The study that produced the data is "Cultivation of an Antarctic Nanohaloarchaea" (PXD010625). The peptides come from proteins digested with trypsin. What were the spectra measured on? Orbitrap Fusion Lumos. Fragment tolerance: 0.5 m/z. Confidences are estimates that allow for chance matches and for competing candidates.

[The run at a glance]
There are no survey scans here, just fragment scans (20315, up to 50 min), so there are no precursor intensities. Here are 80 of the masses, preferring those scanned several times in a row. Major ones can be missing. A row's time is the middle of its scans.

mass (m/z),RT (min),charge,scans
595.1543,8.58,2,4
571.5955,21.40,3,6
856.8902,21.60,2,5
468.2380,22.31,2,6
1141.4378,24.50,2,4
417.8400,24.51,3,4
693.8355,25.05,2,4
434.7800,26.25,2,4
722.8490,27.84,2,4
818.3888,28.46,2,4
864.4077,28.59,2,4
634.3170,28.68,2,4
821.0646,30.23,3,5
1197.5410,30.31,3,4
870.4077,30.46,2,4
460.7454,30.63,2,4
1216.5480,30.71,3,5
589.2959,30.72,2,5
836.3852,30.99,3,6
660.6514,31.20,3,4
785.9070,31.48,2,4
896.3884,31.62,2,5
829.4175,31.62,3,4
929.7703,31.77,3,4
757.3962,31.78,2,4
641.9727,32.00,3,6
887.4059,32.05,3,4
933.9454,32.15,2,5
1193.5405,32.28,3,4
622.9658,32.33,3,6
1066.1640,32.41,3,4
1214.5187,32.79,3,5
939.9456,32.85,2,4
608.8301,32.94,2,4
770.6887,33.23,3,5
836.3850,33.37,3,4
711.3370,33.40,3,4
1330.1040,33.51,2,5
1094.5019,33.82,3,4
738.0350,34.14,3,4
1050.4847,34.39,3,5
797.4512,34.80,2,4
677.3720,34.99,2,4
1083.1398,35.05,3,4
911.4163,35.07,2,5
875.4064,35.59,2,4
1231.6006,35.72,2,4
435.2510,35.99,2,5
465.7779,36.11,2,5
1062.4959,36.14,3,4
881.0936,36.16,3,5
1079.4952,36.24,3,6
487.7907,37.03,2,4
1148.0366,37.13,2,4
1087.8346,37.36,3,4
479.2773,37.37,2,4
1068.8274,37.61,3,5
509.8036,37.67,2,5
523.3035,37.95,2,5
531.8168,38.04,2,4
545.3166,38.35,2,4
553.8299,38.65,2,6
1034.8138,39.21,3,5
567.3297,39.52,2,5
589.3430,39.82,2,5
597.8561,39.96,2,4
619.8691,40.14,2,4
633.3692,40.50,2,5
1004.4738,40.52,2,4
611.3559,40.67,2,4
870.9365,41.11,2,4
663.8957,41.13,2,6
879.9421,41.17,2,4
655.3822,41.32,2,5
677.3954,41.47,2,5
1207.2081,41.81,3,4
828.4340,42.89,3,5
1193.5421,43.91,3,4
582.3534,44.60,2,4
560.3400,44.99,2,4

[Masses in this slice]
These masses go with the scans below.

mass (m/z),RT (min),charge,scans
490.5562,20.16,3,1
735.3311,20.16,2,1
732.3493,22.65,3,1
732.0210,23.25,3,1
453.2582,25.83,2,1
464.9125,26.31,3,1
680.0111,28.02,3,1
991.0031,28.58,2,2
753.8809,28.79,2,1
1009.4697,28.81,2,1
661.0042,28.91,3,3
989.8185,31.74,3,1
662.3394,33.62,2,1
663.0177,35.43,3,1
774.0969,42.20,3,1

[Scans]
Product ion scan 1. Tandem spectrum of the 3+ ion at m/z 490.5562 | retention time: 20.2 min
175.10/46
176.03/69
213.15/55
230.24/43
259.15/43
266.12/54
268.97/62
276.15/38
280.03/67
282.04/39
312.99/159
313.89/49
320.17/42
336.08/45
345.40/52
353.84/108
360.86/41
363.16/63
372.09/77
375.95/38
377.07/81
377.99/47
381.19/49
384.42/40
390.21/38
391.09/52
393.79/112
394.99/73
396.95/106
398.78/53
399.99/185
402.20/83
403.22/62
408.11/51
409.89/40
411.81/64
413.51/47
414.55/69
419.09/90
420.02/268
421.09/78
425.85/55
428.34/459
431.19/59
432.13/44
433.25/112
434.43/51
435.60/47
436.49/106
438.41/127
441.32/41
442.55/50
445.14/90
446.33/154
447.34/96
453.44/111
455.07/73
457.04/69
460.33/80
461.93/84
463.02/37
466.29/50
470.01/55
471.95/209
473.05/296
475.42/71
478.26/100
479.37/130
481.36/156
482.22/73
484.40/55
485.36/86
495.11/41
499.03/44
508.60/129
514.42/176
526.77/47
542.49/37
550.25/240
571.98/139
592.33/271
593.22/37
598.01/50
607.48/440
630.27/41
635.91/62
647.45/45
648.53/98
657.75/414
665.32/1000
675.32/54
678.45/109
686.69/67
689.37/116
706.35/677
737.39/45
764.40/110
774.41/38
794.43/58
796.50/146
Candidate: RYGTNNVDNC(cam)TR
Reliability: 0.99
Peak identities: y1 175.10, y4 550.25, y5 665.32, y6 764.40, y11++ 657.75, b2 320.17, b4 478.26, b5 592.33, b6 706.35, b6++ 353.84, b11++ or y11-H2O++ 648.53, b5 isotope 593.22

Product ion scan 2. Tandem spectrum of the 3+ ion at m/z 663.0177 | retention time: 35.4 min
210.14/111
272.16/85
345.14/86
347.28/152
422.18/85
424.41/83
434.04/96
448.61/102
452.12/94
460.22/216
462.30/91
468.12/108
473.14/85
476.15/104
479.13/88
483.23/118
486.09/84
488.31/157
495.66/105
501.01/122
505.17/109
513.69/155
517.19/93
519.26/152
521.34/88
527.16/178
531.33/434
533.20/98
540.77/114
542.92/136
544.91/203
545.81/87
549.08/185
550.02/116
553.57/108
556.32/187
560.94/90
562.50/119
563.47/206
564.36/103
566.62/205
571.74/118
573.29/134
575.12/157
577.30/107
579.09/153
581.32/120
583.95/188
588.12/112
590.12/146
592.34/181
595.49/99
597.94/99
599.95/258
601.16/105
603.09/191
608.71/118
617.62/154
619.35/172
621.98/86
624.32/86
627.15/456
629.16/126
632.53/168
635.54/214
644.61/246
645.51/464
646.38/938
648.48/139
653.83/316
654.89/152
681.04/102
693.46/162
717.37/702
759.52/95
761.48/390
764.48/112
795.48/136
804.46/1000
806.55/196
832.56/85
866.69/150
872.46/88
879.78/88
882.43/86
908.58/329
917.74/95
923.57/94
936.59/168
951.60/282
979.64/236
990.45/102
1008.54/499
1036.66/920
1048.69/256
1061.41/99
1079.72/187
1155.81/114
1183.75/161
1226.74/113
Candidate: IGAPHSVVFAGFSADALATR
Reliability: 0.99
Peak identities: y3 347.28, y4 460.22, y5 531.33, y6 646.38, y7 717.37, y8 804.46, y9 951.60, y10 1008.54, y11 1079.72, y12 1226.74, b6 563.47, b8 761.48, b9 908.58, b10 979.64, b11 1036.66, b12 1183.75, b12++ 592.34, b16++ 764.48, b13-H2O++ 627.15, b6 isotope 564.36

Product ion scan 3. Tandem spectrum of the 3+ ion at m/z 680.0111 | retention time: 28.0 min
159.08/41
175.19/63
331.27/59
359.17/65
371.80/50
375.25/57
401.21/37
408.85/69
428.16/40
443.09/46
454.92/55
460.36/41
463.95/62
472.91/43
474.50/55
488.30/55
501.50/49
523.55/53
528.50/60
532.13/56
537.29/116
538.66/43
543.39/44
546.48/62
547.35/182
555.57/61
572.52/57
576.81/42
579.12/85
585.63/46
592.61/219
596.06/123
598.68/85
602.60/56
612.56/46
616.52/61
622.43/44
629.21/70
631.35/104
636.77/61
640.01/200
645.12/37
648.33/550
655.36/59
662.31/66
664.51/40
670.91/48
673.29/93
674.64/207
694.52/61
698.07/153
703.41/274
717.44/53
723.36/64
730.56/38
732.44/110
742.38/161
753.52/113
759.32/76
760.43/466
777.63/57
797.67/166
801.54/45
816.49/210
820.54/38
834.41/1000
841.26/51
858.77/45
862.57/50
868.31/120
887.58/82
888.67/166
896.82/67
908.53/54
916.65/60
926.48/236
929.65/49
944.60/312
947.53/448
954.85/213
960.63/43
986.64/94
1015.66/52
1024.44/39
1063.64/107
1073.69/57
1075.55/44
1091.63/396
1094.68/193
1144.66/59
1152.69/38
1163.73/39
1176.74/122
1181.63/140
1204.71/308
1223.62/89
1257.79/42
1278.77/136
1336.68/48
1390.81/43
Candidate: LRSASGTSPSFIE(cam)TSEGVR
Reliability: 0.90
Peak identities: y1 175.19, y3 331.27, y4 460.36, y5 547.35, y6 648.33, y7 834.41, y8 947.53, y9 1094.68, y10 1181.63, y11 1278.77, y11++ 640.01, b6 572.52, b7 673.29, b8 760.43, b10 944.60, b10++ 472.91, b11 1091.63, b11++ 546.48, b12 1204.71, b13 1390.81, y7-H2O 816.49, y14-H2O++ 753.52, b8-H2O 742.38, b10-H2O 926.48, b11-H2O++ 537.29, a8 732.44

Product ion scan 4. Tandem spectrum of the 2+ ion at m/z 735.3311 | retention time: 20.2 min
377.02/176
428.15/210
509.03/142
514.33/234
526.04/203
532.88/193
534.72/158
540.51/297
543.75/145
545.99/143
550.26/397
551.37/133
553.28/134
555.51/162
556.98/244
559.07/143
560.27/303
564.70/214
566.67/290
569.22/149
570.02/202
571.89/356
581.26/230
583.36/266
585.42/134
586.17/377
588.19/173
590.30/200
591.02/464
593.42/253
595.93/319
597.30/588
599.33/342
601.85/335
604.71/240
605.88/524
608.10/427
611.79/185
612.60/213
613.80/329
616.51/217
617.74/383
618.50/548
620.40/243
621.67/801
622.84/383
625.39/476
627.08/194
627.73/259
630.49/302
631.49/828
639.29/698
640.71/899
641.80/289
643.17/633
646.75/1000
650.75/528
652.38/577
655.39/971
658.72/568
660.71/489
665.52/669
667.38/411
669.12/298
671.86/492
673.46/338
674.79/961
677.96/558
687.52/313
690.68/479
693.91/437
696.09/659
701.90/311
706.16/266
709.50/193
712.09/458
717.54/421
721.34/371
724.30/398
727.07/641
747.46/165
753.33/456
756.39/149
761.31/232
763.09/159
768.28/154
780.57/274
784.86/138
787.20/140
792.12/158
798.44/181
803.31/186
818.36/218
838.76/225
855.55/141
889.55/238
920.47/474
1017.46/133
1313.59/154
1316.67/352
Candidate: RYGTNNVDNC(cam)TR
Reliability: 0.90
Peak identities: y4 550.26, y11 1313.59, b3 377.02, b6 706.16, b8 920.47, b9-NH3 1017.46, y4 isotope 551.37

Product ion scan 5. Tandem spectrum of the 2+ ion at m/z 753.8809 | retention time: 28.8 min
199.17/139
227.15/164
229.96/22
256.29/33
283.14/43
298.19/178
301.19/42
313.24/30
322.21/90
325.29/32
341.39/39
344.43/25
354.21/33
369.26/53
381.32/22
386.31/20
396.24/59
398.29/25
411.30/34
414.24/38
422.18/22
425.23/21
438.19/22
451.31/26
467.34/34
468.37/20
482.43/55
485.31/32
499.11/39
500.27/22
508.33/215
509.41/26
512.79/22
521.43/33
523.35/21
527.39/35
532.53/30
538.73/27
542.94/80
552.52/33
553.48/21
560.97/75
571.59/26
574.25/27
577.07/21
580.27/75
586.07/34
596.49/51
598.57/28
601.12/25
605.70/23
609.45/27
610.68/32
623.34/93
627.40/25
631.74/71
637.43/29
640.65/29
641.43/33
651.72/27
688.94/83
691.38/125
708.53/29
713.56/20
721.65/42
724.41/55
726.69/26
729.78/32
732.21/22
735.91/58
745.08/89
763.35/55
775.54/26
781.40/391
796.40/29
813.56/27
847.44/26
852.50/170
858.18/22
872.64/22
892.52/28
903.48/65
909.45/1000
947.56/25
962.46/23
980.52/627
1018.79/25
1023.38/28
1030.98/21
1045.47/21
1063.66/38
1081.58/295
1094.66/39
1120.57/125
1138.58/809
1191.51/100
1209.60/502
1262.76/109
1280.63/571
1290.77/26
Candidate: LLAAGTAGAGTDGEFR
Reliability: 0.99
Peak identities: y2 322.21, y3 451.31, y4 508.33, y5 623.34, y6 724.41, y7 781.40, y8 852.50, y9 909.45, y10 980.52, y11 1081.58, y12 1138.58, y13 1209.60, y14 1280.63, b2 227.15, b3 298.19, b4 369.26, b6 527.39, y7-H2O 763.35, y10-H2O 962.46, y12-H2O 1120.57, y13-H2O 1191.51, b8-H2O 637.43, b9-H2O 708.53, a2 199.17, a4 341.39, a5 398.29, a8 627.40, precursor-H2O++ 745.08

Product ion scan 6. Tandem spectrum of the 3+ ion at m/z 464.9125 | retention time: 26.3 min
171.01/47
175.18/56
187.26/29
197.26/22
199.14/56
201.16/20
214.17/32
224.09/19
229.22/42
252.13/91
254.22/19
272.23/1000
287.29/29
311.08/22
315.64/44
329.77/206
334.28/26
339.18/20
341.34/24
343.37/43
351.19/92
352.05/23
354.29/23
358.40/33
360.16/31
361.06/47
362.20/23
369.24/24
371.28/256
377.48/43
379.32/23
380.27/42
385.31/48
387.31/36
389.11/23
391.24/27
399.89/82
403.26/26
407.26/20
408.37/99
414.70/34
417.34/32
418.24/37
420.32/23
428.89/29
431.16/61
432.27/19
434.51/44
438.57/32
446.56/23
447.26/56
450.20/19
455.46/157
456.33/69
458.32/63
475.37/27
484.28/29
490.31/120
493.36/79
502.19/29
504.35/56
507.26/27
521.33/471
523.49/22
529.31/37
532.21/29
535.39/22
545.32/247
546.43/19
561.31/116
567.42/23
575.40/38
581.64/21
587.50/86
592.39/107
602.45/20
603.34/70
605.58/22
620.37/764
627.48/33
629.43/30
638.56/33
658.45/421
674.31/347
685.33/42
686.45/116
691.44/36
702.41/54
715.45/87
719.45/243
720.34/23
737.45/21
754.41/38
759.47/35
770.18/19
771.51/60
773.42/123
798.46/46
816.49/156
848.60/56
Candidate: NHVGLVVESADPR
Reliability: 0.99
Peak identities: y1 175.18, y2 272.23, y4 458.32, y5 545.32, y6 674.31, y7 773.42, b2 252.13, b3 351.19, b4 408.37, b5 521.33, b6 620.37, b7 719.45, b11++ 561.31, y3-H2O 369.24, b3 isotope 352.05, y5 isotope 546.43, b7 isotope 720.34

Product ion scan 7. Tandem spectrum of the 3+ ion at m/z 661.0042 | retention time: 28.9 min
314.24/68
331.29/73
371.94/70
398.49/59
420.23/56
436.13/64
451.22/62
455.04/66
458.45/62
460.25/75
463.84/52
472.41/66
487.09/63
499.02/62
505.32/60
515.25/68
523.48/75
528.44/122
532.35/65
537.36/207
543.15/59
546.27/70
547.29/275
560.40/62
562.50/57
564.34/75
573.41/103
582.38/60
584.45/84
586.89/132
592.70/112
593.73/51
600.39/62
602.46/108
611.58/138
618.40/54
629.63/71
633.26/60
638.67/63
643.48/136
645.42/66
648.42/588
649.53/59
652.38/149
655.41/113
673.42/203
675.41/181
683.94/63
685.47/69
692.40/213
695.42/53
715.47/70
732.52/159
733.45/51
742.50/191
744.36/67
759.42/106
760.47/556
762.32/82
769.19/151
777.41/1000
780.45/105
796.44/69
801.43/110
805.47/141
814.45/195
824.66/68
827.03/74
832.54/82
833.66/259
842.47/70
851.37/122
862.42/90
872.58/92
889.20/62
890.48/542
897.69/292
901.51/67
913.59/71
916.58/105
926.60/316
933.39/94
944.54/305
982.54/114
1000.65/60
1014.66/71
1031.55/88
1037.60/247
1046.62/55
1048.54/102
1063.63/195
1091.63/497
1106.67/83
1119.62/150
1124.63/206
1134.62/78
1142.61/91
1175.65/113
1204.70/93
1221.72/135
Against scan 3, the neutral mass is about 57.02 Da lighter. Shared peaks include that scan's b8, b10, b11, b12, y3, y4, y5 and y6. Moved by the same mass: scan 3's y7 to 777.41, y8 to 890.48, y9 to 1037.60, y10 to 1124.63, y11 to 1221.72.
Candidate: LRSASGTSPSFIETSEGVR
Reliability: 0.99
Peak identities: y3 331.29, y4 460.25, y5 547.29, y6 648.42, y7 777.41, y8 890.48, y9 1037.60, y10 1124.63, y11 1221.72, y11++ 611.58, b7 673.42, b8 760.47, b10 944.54, b11 1091.63, b12 1204.70, y3-NH3 314.24, y7-H2O 759.42, b8-H2O 742.50, b11-H2O++ 537.36, y6 isotope 649.53

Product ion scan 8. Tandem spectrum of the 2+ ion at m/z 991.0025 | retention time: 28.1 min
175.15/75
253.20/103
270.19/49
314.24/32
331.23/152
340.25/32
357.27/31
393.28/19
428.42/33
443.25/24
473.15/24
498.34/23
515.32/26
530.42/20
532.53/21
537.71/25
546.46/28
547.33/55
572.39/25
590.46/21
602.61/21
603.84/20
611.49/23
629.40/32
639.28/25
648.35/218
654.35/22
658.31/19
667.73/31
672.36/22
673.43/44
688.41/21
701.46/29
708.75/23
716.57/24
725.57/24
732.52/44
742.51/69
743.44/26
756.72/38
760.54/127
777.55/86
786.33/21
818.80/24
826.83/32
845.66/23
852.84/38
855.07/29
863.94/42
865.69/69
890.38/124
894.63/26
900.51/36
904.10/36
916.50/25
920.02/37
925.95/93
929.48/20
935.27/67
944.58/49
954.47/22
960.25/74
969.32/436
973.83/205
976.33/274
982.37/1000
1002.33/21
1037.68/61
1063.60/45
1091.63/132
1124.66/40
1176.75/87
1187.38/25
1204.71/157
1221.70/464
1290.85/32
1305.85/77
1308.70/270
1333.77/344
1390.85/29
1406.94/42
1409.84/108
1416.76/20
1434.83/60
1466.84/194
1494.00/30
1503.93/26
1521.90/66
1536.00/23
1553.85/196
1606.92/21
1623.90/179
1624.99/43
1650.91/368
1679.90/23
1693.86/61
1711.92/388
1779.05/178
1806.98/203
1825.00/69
Same neutral mass as scan 7, at another charge. Recurring here: scan 7's y5, y6, y7, y8, y9, y10, y11 and y11++.
Candidate: LRSASGTSPSFIETSEGVR
Reliability: 0.99
Peak identities: y1 175.15, y3 331.23, y5 547.33, y6 648.35, y7 777.55, y8 890.38, y9 1037.68, y10 1124.66, y11 1221.70, y11++ 611.49, y12 1308.70, y13 1409.84, y14 1466.84, y15 1553.85, y17 1711.92, b2 270.19, b3 357.27, b4 428.42, b5 515.32, b6 572.39, b7 673.43, b8 760.54, b10 944.58, b11 1091.63, b12 1204.71, b13 1333.77, b14 1434.83, b15 1521.90, b16 1650.91, b18 1806.98, y3-NH3 314.24, y4-NH3 443.25, y5-NH3 530.42, y16-H2O 1606.92, y17-H2O 1693.86, b2-NH3 253.20, b3-NH3 340.25, b5-NH3 498.34, b8-H2O 742.51, b14-H2O 1416.76, b15-H2O 1503.93, a8 732.52, a11 1063.60, a12 1176.75, a17 1679.90, a18 1779.05, precursor-H2O++ 982.37

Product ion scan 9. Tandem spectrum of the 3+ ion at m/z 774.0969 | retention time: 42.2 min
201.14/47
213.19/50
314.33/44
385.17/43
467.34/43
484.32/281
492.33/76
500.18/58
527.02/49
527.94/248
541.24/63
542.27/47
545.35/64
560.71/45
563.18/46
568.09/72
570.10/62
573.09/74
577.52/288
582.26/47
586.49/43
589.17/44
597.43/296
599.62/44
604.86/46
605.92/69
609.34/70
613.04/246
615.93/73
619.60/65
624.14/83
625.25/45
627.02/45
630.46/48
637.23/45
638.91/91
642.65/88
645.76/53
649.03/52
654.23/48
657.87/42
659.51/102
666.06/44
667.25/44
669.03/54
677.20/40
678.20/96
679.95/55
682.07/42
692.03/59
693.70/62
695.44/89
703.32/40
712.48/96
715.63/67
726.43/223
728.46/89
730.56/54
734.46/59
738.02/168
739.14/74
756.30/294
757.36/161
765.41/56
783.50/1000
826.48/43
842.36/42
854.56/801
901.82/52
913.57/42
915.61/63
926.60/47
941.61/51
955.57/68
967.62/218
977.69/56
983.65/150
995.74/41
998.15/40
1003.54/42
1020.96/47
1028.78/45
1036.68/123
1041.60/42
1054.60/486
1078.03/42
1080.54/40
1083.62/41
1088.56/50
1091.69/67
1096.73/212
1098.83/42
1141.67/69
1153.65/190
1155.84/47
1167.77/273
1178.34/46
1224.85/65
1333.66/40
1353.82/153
Candidate: LVVQTTDPEAVAELAGELPVLR
Reliability: 0.99
Peak identities: y4 484.32, y5 597.43, y6 726.43, y7 783.50, y8 854.56, y9 967.62, y10 1096.73, y11 1167.77, b2 213.19, b9 983.65, b10++ 527.94, b11 1153.65, b11++ 577.52, b12++ 613.04, b13 1353.82, y4-NH3 467.34, b10 or y20++ 1054.60

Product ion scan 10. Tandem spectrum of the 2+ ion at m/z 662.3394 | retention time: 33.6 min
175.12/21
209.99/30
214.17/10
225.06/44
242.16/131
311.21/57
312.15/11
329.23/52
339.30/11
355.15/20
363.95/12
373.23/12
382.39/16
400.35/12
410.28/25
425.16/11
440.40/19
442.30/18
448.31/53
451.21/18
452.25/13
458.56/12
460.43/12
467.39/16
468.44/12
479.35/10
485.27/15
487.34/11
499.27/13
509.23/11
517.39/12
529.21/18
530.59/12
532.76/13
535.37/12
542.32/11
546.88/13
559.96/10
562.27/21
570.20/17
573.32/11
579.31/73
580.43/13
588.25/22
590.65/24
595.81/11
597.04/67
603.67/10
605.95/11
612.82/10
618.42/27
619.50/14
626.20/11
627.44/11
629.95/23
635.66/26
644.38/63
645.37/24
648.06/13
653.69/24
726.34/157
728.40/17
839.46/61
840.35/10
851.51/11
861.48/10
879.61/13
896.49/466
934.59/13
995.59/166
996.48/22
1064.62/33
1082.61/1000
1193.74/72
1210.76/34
Candidate: IQSVGLFMGSER
Reliability: 0.99
Peak identities: y1 175.12, y4 448.31, y5 579.31, y6 726.34, y7 839.46, y8 896.49, y9 995.59, y10 1082.61, y11 1210.76, b2 242.16, b3 329.23, y5-NH3 562.27, y10-H2O 1064.62, y11-NH3 1193.74, y11-H2O++ 597.04, b2-NH3 225.06, b3-H2O 311.21, b4-H2O 410.28, y7 isotope 840.35, y9 isotope 996.48

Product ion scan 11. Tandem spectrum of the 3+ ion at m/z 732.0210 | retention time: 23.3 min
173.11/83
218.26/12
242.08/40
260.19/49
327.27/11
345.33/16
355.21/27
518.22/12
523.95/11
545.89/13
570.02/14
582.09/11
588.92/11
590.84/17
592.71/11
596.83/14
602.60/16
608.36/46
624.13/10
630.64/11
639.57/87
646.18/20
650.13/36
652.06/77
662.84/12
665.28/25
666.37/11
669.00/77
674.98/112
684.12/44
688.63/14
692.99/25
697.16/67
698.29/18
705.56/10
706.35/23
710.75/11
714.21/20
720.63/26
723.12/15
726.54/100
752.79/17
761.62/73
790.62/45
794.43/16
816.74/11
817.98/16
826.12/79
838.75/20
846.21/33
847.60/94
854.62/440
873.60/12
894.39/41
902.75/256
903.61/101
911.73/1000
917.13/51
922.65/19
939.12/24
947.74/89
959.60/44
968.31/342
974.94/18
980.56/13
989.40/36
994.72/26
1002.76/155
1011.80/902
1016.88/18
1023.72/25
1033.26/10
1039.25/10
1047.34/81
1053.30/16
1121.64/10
Candidate: TASINGEEDRAQQQYREAK
Reliability: 0.99
Peak identities: y10++ 639.57, y11++ 697.16, y12++ 761.62, y13++ 826.12, y14++ 854.62, y15++ 911.73, y16++ 968.31, y17++ 1011.80, y17+++ 674.98, y18++ 1047.34, b2 173.11, b3 260.19, y17-H2O++ 1002.76, b3-H2O 242.08, b4-H2O 355.21, y15-H2O++ or y15-NH3++ 902.75

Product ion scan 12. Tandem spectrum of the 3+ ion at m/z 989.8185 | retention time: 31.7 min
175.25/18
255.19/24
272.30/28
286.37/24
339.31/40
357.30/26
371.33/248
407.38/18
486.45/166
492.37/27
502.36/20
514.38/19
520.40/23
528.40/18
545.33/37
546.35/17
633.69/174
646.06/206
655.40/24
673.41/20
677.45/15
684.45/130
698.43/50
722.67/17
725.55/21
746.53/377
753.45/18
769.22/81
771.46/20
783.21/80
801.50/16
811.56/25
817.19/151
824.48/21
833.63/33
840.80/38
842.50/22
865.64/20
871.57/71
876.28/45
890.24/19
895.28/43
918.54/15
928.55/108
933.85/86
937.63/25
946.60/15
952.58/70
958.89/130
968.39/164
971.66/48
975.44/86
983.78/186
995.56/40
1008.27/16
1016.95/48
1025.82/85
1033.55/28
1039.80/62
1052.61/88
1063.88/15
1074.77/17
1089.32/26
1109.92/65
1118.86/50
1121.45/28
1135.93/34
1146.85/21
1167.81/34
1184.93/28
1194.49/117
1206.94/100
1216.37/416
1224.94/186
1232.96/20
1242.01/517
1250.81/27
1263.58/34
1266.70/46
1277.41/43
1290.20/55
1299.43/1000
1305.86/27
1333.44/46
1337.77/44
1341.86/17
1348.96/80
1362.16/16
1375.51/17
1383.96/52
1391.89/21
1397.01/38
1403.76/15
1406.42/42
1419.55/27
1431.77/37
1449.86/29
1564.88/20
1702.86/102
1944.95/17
Candidate: IATAYPDADDLREAAEGRGPTVPDDVPR
Reliability: 0.99
Peak identities: y2 272.30, y3 371.33, y4 486.45, y6 698.43, y9 995.56, y10 1052.61, y15++ 769.22, y16++ 833.63, y18++ 968.39, y18+++ 646.06, y19++ 1025.82, y19+++ 684.45, y21++ 1118.86, y21+++ 746.53, y23++ 1224.94, y23+++ 817.19, y26+++ 928.55, b3 286.37, b4 357.30, b5 520.40, b9 918.54, b10 1033.55, b13 1431.77, b16 1702.86, b18++ 958.89, b22++ 1135.93, b24++ 1242.01, b25++ 1299.43, b26++ 1348.96, y2-NH3 255.19, y16-H2O++ 824.48, b4-H2O 339.31, b25-H2O++ 1290.20, a5 492.37, y12++ or b18-H2O+++ 633.69

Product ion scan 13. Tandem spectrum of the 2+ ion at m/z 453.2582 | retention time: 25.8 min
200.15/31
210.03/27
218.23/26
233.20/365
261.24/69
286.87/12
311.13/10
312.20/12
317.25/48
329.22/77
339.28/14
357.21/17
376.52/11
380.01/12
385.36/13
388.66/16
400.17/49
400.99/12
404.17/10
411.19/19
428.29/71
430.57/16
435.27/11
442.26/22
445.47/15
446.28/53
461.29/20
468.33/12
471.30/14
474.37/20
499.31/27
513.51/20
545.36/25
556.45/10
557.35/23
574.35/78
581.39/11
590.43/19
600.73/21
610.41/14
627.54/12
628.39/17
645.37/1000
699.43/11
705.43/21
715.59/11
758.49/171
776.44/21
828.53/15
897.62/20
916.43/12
Candidate: FIAQEVAK
Reliability: 0.98
Peak identities: y2 218.23, y3 317.25, y4 446.28, y5 574.35, y6 645.37, y7 758.49, b2 261.24, y2-H2O 200.15, y4-H2O 428.29, y5-NH3 557.35, b4-H2O 442.26, a2 233.20

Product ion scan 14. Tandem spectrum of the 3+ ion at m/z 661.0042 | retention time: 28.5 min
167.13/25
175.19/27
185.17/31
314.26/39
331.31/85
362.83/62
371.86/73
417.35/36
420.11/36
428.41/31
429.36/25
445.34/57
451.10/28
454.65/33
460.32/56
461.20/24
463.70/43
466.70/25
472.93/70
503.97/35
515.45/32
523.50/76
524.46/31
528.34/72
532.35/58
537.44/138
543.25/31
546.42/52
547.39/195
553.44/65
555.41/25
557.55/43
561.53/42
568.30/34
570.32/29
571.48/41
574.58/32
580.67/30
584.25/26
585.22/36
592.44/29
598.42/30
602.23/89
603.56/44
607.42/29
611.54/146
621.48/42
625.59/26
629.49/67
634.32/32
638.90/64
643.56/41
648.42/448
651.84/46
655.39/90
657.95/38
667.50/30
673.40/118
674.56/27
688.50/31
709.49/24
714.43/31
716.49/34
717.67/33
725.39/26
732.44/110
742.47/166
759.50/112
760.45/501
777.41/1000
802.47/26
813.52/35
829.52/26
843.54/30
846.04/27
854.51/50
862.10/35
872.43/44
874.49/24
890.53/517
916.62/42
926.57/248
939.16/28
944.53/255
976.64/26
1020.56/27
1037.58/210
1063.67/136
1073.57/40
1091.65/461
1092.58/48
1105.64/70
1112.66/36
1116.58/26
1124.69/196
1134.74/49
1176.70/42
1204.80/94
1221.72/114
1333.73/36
Same precursor as scan 7 and at about the same time. Recurring here: that scan's y5, y6, y7, y8, y9, y10, y11 and y11++.
Candidate: LRSASGTSPSFIETSEGVR
Reliability: 0.99
Peak identities: y1 175.19, y3 331.31, y4 460.32, y5 547.39, y6 648.42, y7 777.41, y8 890.53, y9 1037.58, y10 1124.69, y11 1221.72, y11++ 611.54, b4 428.41, b5 515.45, b7 673.40, b8 760.45, b10 944.53, b10++ 472.93, b11 1091.65, b11++ 546.42, b12 1204.80, b13 1333.73, b13++ 667.50, b17++ 854.51, y3-NH3 314.26, y7-H2O 759.50, b6-NH3 555.41, b8-H2O 742.47, b10-H2O 926.57, b11-H2O 1073.57, b11-H2O++ 537.44, a8 732.44, a11 1063.67, y4 isotope 461.20, b7 isotope 674.56, b11 isotope 1092.58

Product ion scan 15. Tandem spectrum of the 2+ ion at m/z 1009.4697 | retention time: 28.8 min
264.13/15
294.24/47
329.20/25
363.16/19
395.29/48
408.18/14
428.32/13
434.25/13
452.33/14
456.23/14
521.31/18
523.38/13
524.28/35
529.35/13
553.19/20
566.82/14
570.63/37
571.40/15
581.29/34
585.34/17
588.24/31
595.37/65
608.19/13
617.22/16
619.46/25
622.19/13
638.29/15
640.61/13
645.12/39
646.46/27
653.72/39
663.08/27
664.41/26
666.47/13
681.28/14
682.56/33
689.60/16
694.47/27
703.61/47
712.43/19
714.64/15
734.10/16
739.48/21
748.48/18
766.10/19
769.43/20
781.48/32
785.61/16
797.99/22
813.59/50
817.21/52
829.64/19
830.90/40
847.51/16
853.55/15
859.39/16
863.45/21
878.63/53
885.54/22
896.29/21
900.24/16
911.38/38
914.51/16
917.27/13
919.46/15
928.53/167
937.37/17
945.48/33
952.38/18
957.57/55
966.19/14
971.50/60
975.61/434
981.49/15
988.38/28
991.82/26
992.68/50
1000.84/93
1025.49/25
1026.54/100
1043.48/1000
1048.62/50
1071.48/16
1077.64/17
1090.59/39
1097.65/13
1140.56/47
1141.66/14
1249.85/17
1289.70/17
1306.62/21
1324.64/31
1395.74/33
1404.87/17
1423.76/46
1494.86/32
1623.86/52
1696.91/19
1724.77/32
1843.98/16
Candidate: RGDVC(cam)GPADDPPSVAETFK
Reliability: 0.99
Peak identities: y2 294.24, y3 395.29, y4 524.28, y5 595.37, y6 694.47, y7 781.48, y8 878.63, y9 975.61, y10 1090.59, b3 329.20, b5 588.24, b8 813.59, b9 928.53, b10 1043.48, b11 1140.56, b13 1324.64, b14 1423.76, b15 1494.86, b16 1623.86, b17 1724.77, y9-H2O 957.57, b9-NH3 911.38, b10-H2O 1025.49, b10-NH3 1026.54, b13-H2O 1306.62, a14 1395.74, precursor-H2O++ 1000.84, b11 isotope 1141.66

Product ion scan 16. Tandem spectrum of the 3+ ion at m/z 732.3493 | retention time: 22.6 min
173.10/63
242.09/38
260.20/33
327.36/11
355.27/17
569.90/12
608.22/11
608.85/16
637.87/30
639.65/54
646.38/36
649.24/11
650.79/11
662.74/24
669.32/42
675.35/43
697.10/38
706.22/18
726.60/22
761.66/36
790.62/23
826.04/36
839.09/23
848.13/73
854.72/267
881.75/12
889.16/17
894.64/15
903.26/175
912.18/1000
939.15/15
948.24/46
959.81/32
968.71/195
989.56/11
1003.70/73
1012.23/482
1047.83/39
Relative to scan 11, the neutral mass is about 0.98 Da heavier. Recurring here: that scan's y11++, y12++, y13++, y14++, y15++, y16++, y17++ and y18++.
Candidate: TASIN(deam)GEEDRAQQQYREAK
Reliability: 0.55
Alternative assignments: TASINGEEDRAQQQ(deam)YREAK (prob. 0.10); TASINGEEDRAQQ(deam)QYREAK (prob. 0.10); TASINGEEDRAQ(deam)QQYREAK (prob. 0.10); none of these (prob. 0.15)
The fragments leave the site open.
Peak identities for the leading candidate: y10++ 639.65, y11++ 697.10, y12++ 761.66, y13++ 826.04, y14++ 854.72, y15++ 912.18, y16++ 968.71, y17++ 1012.23, y18++ 1047.83, b2 173.10, b3 260.20, b3-H2O 242.09, y15-H2O++ or y15-NH3++ 903.26, precursor-H2O+++ 726.60

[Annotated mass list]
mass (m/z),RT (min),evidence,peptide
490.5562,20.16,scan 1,RYGTNNVDNC(cam)TR
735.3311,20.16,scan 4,RYGTNNVDNC(cam)TR
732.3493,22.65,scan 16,TASIN(deam)GEEDRAQQQYREAK (site uncertain)
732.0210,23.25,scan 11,TASINGEEDRAQQQYREAK
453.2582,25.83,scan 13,FIAQEVAK
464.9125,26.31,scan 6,NHVGLVVESADPR
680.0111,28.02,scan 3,LRSASGTSPSFIE(cam)TSEGVR
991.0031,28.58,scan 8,LRSASGTSPSFIETSEGVR
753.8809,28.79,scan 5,LLAAGTAGAGTDGEFR
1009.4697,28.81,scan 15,RGDVC(cam)GPADDPPSVAETFK
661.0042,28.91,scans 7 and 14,LRSASGTSPSFIETSEGVR
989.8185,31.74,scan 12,IATAYPDADDLREAAEGRGPTVPDDVPR
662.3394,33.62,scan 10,IQSVGLFMGSER
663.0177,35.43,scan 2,IGAPHSVVFAGFSADALATR
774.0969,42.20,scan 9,LVVQTTDPEAVAELAGELPVLR